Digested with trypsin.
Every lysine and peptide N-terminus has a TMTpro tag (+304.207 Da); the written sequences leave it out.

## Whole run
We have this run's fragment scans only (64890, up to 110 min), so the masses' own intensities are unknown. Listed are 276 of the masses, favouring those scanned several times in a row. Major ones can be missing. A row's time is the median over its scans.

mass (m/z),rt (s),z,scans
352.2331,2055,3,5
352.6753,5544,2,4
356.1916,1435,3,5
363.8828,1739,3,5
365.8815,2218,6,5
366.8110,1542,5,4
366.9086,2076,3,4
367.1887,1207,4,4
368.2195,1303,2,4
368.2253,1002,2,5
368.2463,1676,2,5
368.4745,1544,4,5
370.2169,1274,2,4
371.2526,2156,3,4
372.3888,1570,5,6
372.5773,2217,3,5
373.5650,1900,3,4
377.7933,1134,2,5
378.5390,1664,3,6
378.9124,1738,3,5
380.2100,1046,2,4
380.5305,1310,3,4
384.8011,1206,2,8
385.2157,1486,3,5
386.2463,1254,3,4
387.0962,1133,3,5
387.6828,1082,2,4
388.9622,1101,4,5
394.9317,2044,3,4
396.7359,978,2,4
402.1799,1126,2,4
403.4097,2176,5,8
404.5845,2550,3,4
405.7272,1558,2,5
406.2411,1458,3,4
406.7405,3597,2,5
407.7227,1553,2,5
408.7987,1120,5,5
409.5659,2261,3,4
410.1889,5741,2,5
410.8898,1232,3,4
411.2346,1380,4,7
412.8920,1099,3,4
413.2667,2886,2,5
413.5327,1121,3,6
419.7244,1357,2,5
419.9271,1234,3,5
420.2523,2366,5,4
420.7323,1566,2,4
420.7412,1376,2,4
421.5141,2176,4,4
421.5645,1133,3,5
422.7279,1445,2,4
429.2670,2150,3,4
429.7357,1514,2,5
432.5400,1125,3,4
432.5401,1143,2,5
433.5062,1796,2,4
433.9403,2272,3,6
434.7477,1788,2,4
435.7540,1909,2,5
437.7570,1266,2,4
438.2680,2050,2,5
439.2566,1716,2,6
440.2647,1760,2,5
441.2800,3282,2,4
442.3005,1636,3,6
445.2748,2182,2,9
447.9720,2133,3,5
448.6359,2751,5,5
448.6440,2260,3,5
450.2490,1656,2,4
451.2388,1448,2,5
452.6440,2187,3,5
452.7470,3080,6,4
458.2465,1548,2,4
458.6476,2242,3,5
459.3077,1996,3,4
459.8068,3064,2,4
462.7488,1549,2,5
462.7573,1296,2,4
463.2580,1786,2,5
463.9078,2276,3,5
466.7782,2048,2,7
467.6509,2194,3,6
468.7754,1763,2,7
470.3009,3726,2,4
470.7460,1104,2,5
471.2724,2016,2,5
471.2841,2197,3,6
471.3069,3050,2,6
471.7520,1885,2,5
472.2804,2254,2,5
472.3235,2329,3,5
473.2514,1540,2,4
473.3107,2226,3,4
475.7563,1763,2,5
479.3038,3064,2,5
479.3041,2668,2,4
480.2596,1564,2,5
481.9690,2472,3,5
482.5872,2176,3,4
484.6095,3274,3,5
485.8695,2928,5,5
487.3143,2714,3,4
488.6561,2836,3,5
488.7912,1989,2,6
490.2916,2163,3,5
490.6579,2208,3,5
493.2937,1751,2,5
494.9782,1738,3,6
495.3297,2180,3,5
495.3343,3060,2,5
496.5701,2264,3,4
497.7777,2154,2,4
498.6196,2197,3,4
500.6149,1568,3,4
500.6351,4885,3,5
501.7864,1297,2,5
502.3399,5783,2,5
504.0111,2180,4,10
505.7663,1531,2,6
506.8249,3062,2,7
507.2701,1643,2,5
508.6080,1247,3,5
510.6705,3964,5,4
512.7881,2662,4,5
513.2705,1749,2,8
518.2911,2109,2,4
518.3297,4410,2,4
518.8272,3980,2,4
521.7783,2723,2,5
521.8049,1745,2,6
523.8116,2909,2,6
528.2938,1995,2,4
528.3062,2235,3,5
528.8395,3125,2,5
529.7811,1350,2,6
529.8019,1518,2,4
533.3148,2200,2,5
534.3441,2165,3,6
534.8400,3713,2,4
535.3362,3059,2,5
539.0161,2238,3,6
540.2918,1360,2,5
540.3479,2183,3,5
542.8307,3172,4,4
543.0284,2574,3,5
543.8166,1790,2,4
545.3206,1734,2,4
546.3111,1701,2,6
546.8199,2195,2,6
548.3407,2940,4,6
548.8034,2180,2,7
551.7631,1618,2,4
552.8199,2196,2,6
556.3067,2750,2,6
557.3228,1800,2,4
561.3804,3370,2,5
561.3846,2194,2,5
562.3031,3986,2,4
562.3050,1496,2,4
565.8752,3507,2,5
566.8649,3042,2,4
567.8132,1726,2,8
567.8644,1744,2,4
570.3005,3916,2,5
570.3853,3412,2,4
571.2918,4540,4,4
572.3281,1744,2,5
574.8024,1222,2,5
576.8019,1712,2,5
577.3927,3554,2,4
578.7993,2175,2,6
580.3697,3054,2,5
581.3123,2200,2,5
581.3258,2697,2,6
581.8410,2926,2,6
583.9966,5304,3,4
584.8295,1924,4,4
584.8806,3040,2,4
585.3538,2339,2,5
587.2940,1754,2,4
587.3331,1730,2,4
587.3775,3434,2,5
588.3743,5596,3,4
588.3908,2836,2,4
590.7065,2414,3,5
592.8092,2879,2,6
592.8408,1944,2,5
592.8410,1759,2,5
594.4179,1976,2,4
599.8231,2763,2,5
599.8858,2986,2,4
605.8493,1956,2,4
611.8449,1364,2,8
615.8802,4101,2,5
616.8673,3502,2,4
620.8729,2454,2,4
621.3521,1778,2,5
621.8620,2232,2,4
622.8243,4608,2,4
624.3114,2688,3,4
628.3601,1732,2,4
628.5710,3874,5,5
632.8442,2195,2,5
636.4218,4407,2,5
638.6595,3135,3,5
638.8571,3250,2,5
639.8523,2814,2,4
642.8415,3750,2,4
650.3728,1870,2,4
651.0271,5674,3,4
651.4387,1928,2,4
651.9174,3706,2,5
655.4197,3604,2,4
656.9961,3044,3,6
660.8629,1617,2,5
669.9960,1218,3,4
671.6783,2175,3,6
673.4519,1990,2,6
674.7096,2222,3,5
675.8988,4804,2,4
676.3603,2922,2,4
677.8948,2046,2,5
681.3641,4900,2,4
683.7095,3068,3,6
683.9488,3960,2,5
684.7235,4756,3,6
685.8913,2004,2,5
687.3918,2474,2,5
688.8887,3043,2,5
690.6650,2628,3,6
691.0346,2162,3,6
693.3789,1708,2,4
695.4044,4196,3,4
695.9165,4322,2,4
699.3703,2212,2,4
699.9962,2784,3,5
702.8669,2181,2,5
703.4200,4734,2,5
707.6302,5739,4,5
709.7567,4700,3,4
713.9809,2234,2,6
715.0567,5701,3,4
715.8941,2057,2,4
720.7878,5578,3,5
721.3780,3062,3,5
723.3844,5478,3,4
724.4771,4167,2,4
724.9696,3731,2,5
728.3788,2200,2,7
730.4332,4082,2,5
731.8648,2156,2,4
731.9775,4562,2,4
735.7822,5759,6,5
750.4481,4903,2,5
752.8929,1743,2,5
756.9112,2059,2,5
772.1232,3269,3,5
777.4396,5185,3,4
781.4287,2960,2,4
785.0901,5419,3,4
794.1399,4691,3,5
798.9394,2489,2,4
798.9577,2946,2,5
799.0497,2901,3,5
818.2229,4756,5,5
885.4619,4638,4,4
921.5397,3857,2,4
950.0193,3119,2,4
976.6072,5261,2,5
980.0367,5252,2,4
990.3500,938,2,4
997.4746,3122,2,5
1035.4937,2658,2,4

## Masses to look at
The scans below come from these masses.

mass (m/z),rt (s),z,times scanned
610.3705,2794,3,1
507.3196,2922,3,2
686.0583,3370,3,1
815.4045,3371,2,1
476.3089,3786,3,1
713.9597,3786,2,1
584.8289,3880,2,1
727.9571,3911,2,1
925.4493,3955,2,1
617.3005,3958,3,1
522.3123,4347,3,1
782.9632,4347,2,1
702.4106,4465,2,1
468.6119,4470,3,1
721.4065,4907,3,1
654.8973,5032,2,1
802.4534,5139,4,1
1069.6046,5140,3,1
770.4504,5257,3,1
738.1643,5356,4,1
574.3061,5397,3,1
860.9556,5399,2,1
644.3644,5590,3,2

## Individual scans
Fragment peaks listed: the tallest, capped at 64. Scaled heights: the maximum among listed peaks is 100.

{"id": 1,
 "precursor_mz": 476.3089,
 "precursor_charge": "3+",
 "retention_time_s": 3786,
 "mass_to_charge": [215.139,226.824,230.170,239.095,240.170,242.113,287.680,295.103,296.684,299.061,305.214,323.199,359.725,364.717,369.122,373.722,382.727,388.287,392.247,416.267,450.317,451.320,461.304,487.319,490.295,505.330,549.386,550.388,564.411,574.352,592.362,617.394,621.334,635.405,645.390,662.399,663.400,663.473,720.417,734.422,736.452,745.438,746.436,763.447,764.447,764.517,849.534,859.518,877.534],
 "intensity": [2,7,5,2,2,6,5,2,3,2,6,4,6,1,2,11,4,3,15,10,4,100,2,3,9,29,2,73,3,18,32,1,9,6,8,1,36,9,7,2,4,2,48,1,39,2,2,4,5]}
Candidates, best first:
* SISATLVK, probability 0.99
Peak identities:
451.320 y1
550.388 y2
746.436 b5-H2O
764.447 b5
663.400 b4
592.362 b3
505.330 b2
574.352 b3-H2O
392.247 b1
663.473 y3
645.390 b4-H2O
635.405 a4
305.214 tag ion
877.534 b6
736.452 a5
859.518 b6-H2O
487.319 b2-H2O
215.139 int(TL)
764.517 y4
849.534 a6

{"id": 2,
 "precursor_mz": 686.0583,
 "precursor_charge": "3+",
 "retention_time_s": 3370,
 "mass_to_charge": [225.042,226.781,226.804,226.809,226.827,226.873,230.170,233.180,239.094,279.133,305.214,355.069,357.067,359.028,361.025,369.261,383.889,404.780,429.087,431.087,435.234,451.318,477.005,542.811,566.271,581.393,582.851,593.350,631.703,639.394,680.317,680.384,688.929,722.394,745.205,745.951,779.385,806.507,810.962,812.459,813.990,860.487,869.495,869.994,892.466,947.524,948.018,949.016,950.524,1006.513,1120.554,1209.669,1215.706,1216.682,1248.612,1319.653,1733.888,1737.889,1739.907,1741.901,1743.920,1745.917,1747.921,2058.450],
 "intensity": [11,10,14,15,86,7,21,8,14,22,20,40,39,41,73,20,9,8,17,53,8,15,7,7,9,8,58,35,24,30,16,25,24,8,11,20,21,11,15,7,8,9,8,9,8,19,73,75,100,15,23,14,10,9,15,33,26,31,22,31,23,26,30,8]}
Candidates, best first:
* KAQNNIVNMRPY, probability 0.99
Peak identities:
582.851 b5++
1319.653 y11
639.394 b6++
680.384 p-NH3+++
688.929 b7++
1120.554 y9
279.133 y2
779.385 y6
369.261 b1++
745.951 b8++
305.214 tag ion
680.317 y5
1006.513 y8
1248.612 y10
566.271 y4
892.466 y7
435.234 y3
404.780 b2++

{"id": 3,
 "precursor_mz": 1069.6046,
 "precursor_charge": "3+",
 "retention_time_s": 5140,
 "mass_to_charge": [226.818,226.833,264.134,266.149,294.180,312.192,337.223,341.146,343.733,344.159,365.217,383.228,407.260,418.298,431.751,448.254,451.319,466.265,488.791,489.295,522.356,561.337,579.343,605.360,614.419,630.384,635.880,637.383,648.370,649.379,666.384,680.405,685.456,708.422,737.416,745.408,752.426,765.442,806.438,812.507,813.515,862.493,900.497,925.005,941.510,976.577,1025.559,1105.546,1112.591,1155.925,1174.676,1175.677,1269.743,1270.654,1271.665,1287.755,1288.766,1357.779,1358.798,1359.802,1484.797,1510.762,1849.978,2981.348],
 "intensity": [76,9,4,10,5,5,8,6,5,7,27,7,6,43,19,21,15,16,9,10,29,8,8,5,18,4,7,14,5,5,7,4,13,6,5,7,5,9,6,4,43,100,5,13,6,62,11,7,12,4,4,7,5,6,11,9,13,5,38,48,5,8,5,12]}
Candidates, best first:
* LPVAQYPTIAPPAVTISASYPGADAK, probability 0.99
Peak identities:
862.493 y6
976.577 b6
1359.802 b10 13C
418.298 b1
813.515 b5
1358.798 b10
522.356 y2
365.217 int(PPAV)
431.751 y6++
614.419 b3
466.265 int(PPAVT)
451.319 y1
637.383 y3
685.456 b4
1288.766 b9 13C
925.005 y16++
1112.591 y8
1025.559 y7
266.149 int(APP)
1287.755 b9
765.442 y5
383.228 y5++
708.422 y4
1270.654 y10
341.146 int(PGAD)
1269.743 b9-H2O
1484.797 y12
294.180 int(PTI-H2O)
312.192 int(PTI)
1174.676 b8

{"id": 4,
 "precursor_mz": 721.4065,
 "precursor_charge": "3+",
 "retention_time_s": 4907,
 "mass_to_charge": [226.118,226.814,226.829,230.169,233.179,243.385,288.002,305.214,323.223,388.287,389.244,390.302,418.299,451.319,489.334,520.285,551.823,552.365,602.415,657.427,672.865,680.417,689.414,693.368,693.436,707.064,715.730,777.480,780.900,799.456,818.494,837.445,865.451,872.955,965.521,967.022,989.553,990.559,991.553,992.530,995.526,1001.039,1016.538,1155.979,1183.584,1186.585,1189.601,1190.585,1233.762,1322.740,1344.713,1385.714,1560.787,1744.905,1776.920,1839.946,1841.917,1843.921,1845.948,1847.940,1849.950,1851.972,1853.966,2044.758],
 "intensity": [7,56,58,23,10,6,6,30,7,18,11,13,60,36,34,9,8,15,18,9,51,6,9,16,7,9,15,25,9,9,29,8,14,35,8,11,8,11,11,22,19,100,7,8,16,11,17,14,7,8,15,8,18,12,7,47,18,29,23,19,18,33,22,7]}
Candidates, best first: none found

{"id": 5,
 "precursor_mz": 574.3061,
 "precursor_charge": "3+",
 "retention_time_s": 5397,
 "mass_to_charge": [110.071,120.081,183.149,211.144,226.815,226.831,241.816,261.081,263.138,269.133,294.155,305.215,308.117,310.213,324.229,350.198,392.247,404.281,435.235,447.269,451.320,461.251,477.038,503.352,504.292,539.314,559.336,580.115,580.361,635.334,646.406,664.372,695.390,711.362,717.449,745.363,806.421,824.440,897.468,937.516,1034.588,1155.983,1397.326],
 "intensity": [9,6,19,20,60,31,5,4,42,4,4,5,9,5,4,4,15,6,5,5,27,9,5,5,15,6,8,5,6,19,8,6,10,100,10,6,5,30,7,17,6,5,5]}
Candidates, best first:
* SFGDIPLVHGMPF, probability 0.99
Peak identities:
711.362 b4
263.138 y2
824.440 b5
635.334 int(PLVHGM)
392.247 b1
504.292 int(PLVHG)
110.071 imm(H)
897.468 y8
664.372 b10++
539.314 b2
120.081 imm(F)
1034.588 b7
447.269 int(PLVH)
305.215 tag ion
310.213 int(PLV)
294.155 int(VHG)
324.229 int(IPL)

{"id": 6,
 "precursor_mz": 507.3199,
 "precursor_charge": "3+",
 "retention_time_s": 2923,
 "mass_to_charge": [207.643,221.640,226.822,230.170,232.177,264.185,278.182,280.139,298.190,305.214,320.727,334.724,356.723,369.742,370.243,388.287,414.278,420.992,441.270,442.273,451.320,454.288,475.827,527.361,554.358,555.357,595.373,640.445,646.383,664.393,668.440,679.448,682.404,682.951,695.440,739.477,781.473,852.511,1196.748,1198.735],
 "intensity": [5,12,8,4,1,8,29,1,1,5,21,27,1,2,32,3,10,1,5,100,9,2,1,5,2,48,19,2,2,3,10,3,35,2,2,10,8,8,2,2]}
Candidates, best first:
* HIIAVSSGK, probability 0.99
Peak identities:
442.273 b1
555.357 b2
682.404 y4
370.243 b4++
278.182 b2++
334.724 b3++
595.373 y3
221.640 b1++
668.440 b3
414.278 a1
739.477 b4
451.320 y1
852.511 y6
781.473 y5
305.214 tag ion
527.361 a2
664.393 y4-H2O
454.288 b6-H2O++
640.445 a3
298.190 y3++

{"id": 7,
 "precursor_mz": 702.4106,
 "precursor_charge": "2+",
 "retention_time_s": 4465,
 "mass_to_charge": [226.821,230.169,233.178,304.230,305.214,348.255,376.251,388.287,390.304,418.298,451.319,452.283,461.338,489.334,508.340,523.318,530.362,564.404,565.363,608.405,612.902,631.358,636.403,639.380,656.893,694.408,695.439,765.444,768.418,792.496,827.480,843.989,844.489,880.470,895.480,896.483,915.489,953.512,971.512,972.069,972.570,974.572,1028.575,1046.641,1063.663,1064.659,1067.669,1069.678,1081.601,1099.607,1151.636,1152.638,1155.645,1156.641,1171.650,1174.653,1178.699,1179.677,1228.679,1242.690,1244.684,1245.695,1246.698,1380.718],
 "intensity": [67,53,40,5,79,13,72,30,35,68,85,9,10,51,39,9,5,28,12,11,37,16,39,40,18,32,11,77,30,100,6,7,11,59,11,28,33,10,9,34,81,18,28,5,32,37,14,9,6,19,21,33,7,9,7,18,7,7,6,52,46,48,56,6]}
Candidates, best first:
* ALFEMGK, probability 0.99
Peak identities:
451.319 y1
305.214 tag ion
765.444 b4
376.251 b1
489.334 b2
639.380 y3
508.340 y2
636.403 b3
915.489 y5
768.418 y4
896.483 b5
1028.575 y6
348.255 a1
608.405 a3
461.338 a2
953.512 b6

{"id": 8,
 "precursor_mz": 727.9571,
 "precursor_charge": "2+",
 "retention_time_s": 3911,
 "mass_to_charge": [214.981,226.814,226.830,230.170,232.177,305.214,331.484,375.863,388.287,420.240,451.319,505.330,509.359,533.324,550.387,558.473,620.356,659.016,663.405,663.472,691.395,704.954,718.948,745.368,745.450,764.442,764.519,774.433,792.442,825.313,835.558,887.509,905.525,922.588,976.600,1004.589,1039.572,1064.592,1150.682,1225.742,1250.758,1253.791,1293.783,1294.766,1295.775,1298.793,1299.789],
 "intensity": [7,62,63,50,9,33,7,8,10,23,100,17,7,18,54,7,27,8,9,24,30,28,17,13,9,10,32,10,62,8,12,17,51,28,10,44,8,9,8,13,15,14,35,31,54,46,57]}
Relative to scan 1, the neutral mass is about 27.99 Da heavier. The peaks in common include scan 1's y1, y2, y3 and y4. Moved by the same mass: that scan's b1 to 420.240, b2 to 533.324, b3 to 620.356, b4 to 691.395, b5 to 792.442.
Candidates, best first:
* S[Formyl]ISATLVK, probability 0.90
Peak identities:
451.319 y1
792.442 b5
550.387 y2
905.525 b6
1004.589 b7
305.214 tag ion
764.519 y4
691.395 b4
922.588 y6
620.356 b3
663.472 y3
420.240 b1
533.324 b2
887.509 b6-H2O
505.330 a2
718.948 p-H2O++
835.558 y5
774.433 b5-H2O
976.600 a7
764.442 a5

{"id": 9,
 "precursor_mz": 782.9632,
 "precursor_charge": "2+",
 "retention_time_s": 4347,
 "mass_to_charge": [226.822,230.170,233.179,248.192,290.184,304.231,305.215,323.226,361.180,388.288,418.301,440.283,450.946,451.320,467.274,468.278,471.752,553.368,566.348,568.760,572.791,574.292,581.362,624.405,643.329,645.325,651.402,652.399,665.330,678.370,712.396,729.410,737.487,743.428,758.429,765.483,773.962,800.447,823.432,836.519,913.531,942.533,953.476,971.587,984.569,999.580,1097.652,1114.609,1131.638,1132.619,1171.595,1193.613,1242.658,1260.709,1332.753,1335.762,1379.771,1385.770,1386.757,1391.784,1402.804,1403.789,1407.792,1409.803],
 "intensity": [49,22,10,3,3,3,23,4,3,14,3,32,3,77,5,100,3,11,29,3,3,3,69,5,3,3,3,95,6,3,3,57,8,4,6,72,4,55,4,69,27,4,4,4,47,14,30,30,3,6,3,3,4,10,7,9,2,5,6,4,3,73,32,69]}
Candidates, best first:
* YIALAYDK, probability 0.99
Peak identities:
468.278 b1
652.399 b3
451.320 y1
765.483 b4
836.519 b5
581.362 b2
729.410 y3
800.447 y4
984.569 y6
440.283 a1
1097.652 y7
1114.609 b7
566.348 y2
913.531 y5
305.215 tag ion
999.580 b6
553.368 a2
737.487 a4
624.405 a3
773.962 p-H2O++
971.587 a6

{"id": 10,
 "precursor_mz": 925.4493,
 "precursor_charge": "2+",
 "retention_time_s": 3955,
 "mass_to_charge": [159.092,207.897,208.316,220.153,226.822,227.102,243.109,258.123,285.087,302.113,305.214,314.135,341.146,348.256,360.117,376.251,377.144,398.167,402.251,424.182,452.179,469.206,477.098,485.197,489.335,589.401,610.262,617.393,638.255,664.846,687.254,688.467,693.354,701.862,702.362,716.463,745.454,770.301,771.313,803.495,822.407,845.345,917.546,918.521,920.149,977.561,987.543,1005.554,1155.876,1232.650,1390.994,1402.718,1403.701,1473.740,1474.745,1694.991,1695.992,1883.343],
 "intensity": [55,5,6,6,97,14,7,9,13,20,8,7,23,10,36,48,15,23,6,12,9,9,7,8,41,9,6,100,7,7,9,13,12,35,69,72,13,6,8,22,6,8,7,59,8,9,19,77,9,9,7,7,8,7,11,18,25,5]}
Candidates, best first:
* ALQVSDSPENGAWDG, probability 0.99
Peak identities:
617.393 b3
1005.554 b7
716.463 b4
918.521 b6
159.092 imm(W)
376.251 b1
489.335 b2
398.167 int(PENG)
341.146 int(PEN)
803.495 b5
302.113 int(WD)
987.543 b7-H2O
377.144 y3
227.102 int(PE)
688.467 a4
1474.745 b12 13C
348.256 a1
258.123 int(AW)
469.206 int(PENGA)
977.561 a7
589.401 a3
845.345 y8
305.214 tag ion
243.109 int(NGA)
1473.740 b12
314.135 int(SPE)
1402.718 b11

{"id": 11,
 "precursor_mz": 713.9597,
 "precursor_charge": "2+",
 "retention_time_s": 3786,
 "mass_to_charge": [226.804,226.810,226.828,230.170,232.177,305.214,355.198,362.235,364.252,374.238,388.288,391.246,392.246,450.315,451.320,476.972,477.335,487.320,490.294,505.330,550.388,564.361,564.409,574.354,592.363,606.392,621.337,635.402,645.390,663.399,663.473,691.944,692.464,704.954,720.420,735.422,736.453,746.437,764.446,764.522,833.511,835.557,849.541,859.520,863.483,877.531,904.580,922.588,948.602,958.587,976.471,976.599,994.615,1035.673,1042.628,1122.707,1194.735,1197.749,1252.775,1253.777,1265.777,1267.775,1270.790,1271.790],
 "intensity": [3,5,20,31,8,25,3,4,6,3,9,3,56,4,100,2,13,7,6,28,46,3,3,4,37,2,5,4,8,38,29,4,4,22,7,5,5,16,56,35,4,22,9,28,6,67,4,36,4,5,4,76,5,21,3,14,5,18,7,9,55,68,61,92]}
The same neutral mass as scan 1, at another charge and at about the same time. Recurring here: that scan's b3, b4, b5, b6, y1, y2, y3 and y4.
Candidates, best first:
* SISATLVK, probability 0.99
Peak identities:
451.320 y1
976.599 b7
877.531 b6
764.446 b5
392.246 b1
550.388 y2
663.399 b4
592.363 b3
922.588 y6
764.522 y4
663.473 y3
505.330 b2
859.520 b6-H2O
305.214 tag ion
835.557 y5
704.954 p-H2O++
1035.673 y7
746.437 b5-H2O
477.335 a2
849.541 a6
645.390 b4-H2O
487.320 b2-H2O
364.252 a1
958.587 b7-H2O
736.453 a5
904.580 y6-H2O
574.354 b3-H2O
635.402 a4
948.602 a7

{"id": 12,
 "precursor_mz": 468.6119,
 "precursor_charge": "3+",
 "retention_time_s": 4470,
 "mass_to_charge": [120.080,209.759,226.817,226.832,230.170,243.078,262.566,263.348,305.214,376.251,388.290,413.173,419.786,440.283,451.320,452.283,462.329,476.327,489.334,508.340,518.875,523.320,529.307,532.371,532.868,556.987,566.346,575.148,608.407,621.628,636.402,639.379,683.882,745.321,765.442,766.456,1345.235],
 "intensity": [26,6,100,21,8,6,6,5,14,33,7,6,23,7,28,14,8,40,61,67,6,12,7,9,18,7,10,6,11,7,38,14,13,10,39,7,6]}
Same neutral mass as scan 7, in a different charge state and at about the same time. Recurring here: that scan's b1, b2, b3, b4, y1, y2 and y3.
Candidates, best first:
* ALFEMGK, probability 0.99
Peak identities:
508.340 y2
489.334 b2
765.442 b4
636.402 b3
376.251 b1
451.320 y1
120.080 imm(F)
305.214 tag ion
639.379 y3
608.407 a3

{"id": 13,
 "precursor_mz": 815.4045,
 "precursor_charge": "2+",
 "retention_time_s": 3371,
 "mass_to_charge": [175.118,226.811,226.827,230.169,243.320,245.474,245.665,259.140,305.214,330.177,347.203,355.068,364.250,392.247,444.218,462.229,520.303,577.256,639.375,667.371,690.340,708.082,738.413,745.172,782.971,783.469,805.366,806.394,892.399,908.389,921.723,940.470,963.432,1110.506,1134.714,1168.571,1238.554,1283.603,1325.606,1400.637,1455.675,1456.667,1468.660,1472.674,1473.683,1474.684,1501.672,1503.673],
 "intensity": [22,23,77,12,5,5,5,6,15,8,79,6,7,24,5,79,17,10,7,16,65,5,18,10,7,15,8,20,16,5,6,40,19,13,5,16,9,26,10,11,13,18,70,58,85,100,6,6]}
Candidates, best first:
* SQFASDLDDATR, probability 0.99
Peak identities:
347.203 y3
462.229 y4
690.340 y6
940.470 b6
1283.603 b9
392.247 b1
175.118 y1
806.394 p-H2O++
963.432 y9
1456.667 b11 13C
738.413 b4
520.303 b2
1168.571 b8
667.371 b3
892.399 y8
305.214 tag ion
1110.506 y10
1455.675 b11
577.256 y5
1238.554 y11
805.366 y7
330.177 y3-NH3
364.250 a1
639.375 a3
259.140 y2-NH3
444.218 y4-H2O

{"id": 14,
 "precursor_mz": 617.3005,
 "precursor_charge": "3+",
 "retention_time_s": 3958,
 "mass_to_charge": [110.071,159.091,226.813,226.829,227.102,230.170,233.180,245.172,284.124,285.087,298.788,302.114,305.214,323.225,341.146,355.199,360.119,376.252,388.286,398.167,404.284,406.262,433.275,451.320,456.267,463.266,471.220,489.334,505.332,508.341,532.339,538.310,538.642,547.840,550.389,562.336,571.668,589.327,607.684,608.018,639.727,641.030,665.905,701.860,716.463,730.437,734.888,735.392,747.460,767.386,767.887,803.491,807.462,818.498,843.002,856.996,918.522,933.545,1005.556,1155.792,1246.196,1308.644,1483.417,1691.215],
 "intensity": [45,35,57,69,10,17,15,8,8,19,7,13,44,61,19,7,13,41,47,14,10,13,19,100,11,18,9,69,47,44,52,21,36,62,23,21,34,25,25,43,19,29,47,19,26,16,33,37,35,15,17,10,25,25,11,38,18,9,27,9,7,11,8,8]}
Same neutral mass as scan 10, in a different charge state and at about the same time. Shared peaks include scan 10's b1, b2, b4, b5, b6 and b7.
Candidates, best first:
* ALQVSDSPENGAWDG, probability 0.90
Peak identities:
489.334 b2
305.214 tag ion
376.252 b1
159.091 imm(W)
1005.556 b7
716.463 b4
918.522 b6
803.491 b5

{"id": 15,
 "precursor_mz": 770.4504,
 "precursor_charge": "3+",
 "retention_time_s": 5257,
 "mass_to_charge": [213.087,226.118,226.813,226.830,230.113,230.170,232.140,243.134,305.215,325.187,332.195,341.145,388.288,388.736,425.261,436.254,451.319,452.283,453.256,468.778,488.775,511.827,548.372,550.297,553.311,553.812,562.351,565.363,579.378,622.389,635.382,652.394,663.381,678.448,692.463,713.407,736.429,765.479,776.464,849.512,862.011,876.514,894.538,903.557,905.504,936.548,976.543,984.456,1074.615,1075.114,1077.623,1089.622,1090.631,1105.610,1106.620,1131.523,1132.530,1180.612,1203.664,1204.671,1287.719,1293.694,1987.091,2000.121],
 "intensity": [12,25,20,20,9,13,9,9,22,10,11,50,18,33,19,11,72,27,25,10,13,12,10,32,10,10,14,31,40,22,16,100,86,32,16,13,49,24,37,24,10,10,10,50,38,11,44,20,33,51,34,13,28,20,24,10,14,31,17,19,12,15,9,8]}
Candidates, best first:
* FGLNLSDELIPQVQK, probability 0.99
Peak identities:
451.319 y1
903.557 y5
736.429 b4
579.378 y2
678.448 y3
565.363 y7++
1180.612 b8
452.283 b1
849.512 b5
622.389 b3
305.215 tag ion
1293.694 b9
562.351 y2-NH3
936.548 b6
325.187 int(PQV)
Likely co-fragmented peptide: MNLLEALNPDQISNK (3+), giving b2 550.297, y3 652.394, b3 663.381, y4 765.479, b4 776.464, b5 905.504, b6 976.543, b7 1089.622, y7 1105.610, b8 1203.664

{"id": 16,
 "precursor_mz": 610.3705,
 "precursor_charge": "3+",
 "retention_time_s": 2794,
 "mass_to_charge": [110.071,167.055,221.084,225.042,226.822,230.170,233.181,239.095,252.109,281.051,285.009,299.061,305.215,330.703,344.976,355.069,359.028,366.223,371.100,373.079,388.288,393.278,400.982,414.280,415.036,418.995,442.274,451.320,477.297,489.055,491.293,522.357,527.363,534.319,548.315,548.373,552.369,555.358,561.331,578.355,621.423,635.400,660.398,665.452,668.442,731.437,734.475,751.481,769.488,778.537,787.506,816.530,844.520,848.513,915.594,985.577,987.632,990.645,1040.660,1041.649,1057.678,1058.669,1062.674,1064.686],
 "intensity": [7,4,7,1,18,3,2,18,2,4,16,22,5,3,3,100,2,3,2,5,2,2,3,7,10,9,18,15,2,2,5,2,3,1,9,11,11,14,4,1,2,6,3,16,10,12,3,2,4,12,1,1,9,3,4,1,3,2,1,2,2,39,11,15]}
Candidates, best first:
* QQVALHNVSPK, probability 0.75
* QQVAIHNVSPK, probability 0.25
Peak identities (best match):
451.320 y1
731.437 b4
548.373 y2
844.520 b5
548.315 b7++
110.071 imm(H)
635.400 y3
491.293 b6++
305.215 tag ion
561.331 b2
848.513 y5
660.398 b3
734.475 y4
985.577 y6
816.530 a5

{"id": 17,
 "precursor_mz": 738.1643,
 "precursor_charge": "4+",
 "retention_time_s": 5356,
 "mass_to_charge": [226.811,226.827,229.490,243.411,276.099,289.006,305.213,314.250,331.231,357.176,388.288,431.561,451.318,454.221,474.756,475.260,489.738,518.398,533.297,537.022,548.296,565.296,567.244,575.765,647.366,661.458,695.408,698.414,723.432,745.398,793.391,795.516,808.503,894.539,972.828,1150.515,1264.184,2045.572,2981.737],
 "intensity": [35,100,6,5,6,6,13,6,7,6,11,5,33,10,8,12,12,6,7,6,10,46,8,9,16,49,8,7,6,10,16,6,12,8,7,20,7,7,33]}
Candidates, best first:
* MEPMNAGDLAFFDKIPLK, probability 0.45
* MEPMNAGDIAFFDKIPLK, probability 0.45
Peak identities (best match):
661.458 y3
565.296 b2
451.318 y1
1150.515 b8
793.391 b4
305.213 tag ion
808.503 y8++
331.231 y3++
357.176 int(AGDL)

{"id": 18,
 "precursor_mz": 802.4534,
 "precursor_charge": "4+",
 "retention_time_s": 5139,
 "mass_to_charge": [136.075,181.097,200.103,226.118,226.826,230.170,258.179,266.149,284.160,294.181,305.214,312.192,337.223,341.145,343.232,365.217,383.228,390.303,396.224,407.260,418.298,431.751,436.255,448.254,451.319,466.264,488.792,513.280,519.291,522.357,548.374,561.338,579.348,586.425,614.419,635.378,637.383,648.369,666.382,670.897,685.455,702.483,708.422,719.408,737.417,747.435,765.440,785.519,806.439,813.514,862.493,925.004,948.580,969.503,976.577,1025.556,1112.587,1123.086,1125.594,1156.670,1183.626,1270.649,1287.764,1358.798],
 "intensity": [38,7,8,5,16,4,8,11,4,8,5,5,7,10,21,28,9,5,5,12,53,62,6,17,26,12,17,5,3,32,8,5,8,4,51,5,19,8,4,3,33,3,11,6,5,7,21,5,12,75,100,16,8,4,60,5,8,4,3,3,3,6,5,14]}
The same neutral mass as scan 3, at another charge and at about the same time. The peaks in common include scan 3's y5, y5++, y6, y6++, y7, y8, y10 and y16++.
Candidates, best first:
* LPVAQYPTIAPPAVTISASYPGADAK, probability 0.99
Peak identities:
862.493 y6
813.514 b5
431.751 y6++
976.577 b6
418.298 b1
614.419 b3
136.075 imm(Y)
685.455 b4
522.357 y2
365.217 int(PPAV)
451.319 y1
765.440 y5
637.383 y3
925.004 y16++
1358.798 b10
466.264 int(PPAVT)
708.422 y4
266.149 int(APP)
341.145 int(PGAD)
383.228 y5++
948.580 a6
200.103 int(AQ)
579.348 int(PPAVTI)
1112.587 y8
294.181 int(PTI-H2O)
747.435 y5-H2O
1270.649 y10
312.192 int(PTI)
1025.556 y7
513.280 y7++
305.214 tag ion
226.118 int(PGA)
785.519 a5
390.303 a1
1287.764 b9
396.224 int(PVAQ)
586.425 a3
1156.670 b8-H2O
1183.626 y9

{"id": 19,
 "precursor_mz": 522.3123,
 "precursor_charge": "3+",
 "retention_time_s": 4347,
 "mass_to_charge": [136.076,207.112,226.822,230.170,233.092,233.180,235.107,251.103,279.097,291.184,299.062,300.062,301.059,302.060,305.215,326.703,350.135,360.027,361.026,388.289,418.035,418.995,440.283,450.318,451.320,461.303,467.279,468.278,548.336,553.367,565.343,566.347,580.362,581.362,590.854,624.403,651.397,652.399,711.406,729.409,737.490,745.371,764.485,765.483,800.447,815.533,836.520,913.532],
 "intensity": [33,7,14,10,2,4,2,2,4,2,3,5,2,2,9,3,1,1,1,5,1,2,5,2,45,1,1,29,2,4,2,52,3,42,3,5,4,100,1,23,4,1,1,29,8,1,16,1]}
Same neutral mass as scan 9, in a different charge state and at about the same time. The peaks in common include scan 9's b3, b4, b5, y1, y2, y3, y4 and y5.
Candidates, best first:
* YIALAYDK, probability 0.99
Peak identities:
652.399 b3
566.347 y2
451.320 y1
581.362 b2
136.076 imm(Y)
765.483 b4
468.278 b1
729.409 y3
836.520 b5
305.215 tag ion
800.447 y4
207.112 int(AY-CO)
624.403 a3
440.283 a1
553.367 a2
279.097 int(YD)
737.490 a4
251.103 int(YD-CO)
235.107 int(AY)
548.336 y2-H2O
350.135 int(AYD)
913.532 y5
711.406 y3-H2O

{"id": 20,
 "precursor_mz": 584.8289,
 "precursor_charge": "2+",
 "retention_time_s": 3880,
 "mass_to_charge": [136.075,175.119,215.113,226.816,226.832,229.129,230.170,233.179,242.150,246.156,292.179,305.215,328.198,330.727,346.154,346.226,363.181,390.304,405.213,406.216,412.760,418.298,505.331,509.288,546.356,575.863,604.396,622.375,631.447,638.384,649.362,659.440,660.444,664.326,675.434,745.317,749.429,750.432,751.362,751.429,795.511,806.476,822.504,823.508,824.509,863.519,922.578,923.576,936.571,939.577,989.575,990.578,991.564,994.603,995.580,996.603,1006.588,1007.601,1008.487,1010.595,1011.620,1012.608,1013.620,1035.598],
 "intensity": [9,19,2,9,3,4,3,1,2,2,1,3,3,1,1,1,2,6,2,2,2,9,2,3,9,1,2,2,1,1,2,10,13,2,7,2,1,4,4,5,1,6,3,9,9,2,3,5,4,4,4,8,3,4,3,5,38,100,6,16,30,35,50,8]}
Candidates, best first:
* LSVAMMGR, probability 0.90
Peak identities:
175.119 y1
418.298 b1
675.434 b4
806.476 b5
390.304 a1
751.362 y7
305.215 tag ion
505.331 b2
604.396 b3
363.181 y3
215.113 y2-NH3
664.326 y6
346.154 y3-NH3

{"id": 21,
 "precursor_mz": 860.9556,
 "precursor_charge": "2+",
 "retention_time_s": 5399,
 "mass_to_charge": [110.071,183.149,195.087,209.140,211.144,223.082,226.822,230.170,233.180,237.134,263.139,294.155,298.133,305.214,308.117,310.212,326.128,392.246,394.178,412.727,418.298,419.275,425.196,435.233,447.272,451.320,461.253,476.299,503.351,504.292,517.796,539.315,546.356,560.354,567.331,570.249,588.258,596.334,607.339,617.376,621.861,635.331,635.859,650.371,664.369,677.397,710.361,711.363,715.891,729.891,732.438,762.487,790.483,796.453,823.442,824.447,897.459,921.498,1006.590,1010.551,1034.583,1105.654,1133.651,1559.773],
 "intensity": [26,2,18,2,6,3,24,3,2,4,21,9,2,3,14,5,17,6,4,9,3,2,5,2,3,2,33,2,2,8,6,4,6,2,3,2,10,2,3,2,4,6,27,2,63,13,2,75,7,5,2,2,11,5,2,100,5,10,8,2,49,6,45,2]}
The same neutral mass as scan 5, in a different charge state and at about the same time. Recurring here: scan 5's b1, b2, b4, b5, b7, b10++, y2 and y8.
Candidates, best first:
* SFGDIPLVHGMPF, probability 0.99
Peak identities:
824.447 b5
711.363 b4
664.369 b10++
1034.583 b7
1133.651 b8
635.859 b9++
110.071 imm(H)
263.139 y2
195.087 int(HG)
326.128 int(HGM)
588.258 y5
921.498 b6
294.155 int(VHG)
504.292 int(PLVHG)
1006.590 a7
211.144 int(IP)
635.331 int(PLVHGM)
1105.654 a8
392.246 b1
729.891 b11++
796.453 a5
897.459 y8
425.196 int(VHGM)
310.212 int(PLV)
394.178 y3
539.315 b2
237.134 int(VH)
305.214 tag ion
447.272 int(PLVH)
183.149 int(IP-CO)
596.334 b3
1010.551 y9
209.140 int(VH-CO)

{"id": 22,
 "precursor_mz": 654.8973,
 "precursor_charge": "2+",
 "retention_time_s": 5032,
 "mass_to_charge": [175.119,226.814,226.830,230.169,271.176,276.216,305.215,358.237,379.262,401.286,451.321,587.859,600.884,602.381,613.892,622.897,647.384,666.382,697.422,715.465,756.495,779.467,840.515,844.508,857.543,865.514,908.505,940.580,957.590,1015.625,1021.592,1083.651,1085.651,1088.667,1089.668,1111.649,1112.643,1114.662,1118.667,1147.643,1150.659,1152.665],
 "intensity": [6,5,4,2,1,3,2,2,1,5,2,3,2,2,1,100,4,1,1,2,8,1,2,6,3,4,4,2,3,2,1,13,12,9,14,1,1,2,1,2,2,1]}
Candidates, best first:
* M[Oxidation]TLLELIR, probability 0.90
Peak identities:
622.897 p-CH4SO++
756.495 y6
844.508 b5-CH4SO
175.119 y1
401.286 y3
908.505 b5
957.590 b6-CH4SO
857.543 y7
840.515 y7-NH3
602.381 b3-CH4SO
305.215 tag ion
715.465 b4-CH4SO
1021.592 b6
271.176 y2-NH3
666.382 b3
779.467 b4

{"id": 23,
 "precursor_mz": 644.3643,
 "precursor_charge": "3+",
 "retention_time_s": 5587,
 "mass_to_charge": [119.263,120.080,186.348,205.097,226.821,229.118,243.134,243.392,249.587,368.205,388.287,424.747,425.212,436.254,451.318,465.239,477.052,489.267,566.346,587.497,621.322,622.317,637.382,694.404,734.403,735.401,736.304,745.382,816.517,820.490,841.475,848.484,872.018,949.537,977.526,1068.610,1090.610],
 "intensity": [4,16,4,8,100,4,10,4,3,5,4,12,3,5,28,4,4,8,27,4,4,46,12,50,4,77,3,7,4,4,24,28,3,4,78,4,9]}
Candidates, best first:
* MGELLEIFGADK, probability 0.99
Peak identities:
977.526 b6
735.401 b4
694.404 y4
622.317 b3
848.484 b5
451.318 y1
566.346 y2
841.475 y5
120.080 imm(F)
637.382 y3
243.134 int(EL)
1090.610 b7
205.097 int(FG)
436.254 b1
949.537 a6
820.490 a5

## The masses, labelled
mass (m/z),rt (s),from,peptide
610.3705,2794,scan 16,QQVALHNVSPK (I or L uncertain)
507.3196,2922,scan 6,HIIAVSSGK
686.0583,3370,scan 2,KAQNNIVNMRPY
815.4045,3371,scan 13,SQFASDLDDATR
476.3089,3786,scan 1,SISATLVK
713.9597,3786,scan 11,SISATLVK
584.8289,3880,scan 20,LSVAMMGR
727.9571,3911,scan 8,S[Formyl]ISATLVK
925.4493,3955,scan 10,ALQVSDSPENGAWDG
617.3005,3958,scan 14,ALQVSDSPENGAWDG
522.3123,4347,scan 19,YIALAYDK
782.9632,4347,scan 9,YIALAYDK
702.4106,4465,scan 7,ALFEMGK
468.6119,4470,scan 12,ALFEMGK
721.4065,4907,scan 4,no label
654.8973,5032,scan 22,M[Oxidation]TLLELIR
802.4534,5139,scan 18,LPVAQYPTIAPPAVTISASYPGADAK
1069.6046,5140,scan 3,LPVAQYPTIAPPAVTISASYPGADAK
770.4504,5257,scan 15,FGLNLSDELIPQVQK
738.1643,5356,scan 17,MEPMNAGDLAFFDKIPLK (I or L uncertain)
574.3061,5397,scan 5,SFGDIPLVHGMPF
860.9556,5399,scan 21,SFGDIPLVHGMPF
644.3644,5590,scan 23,MGELLEIFGADK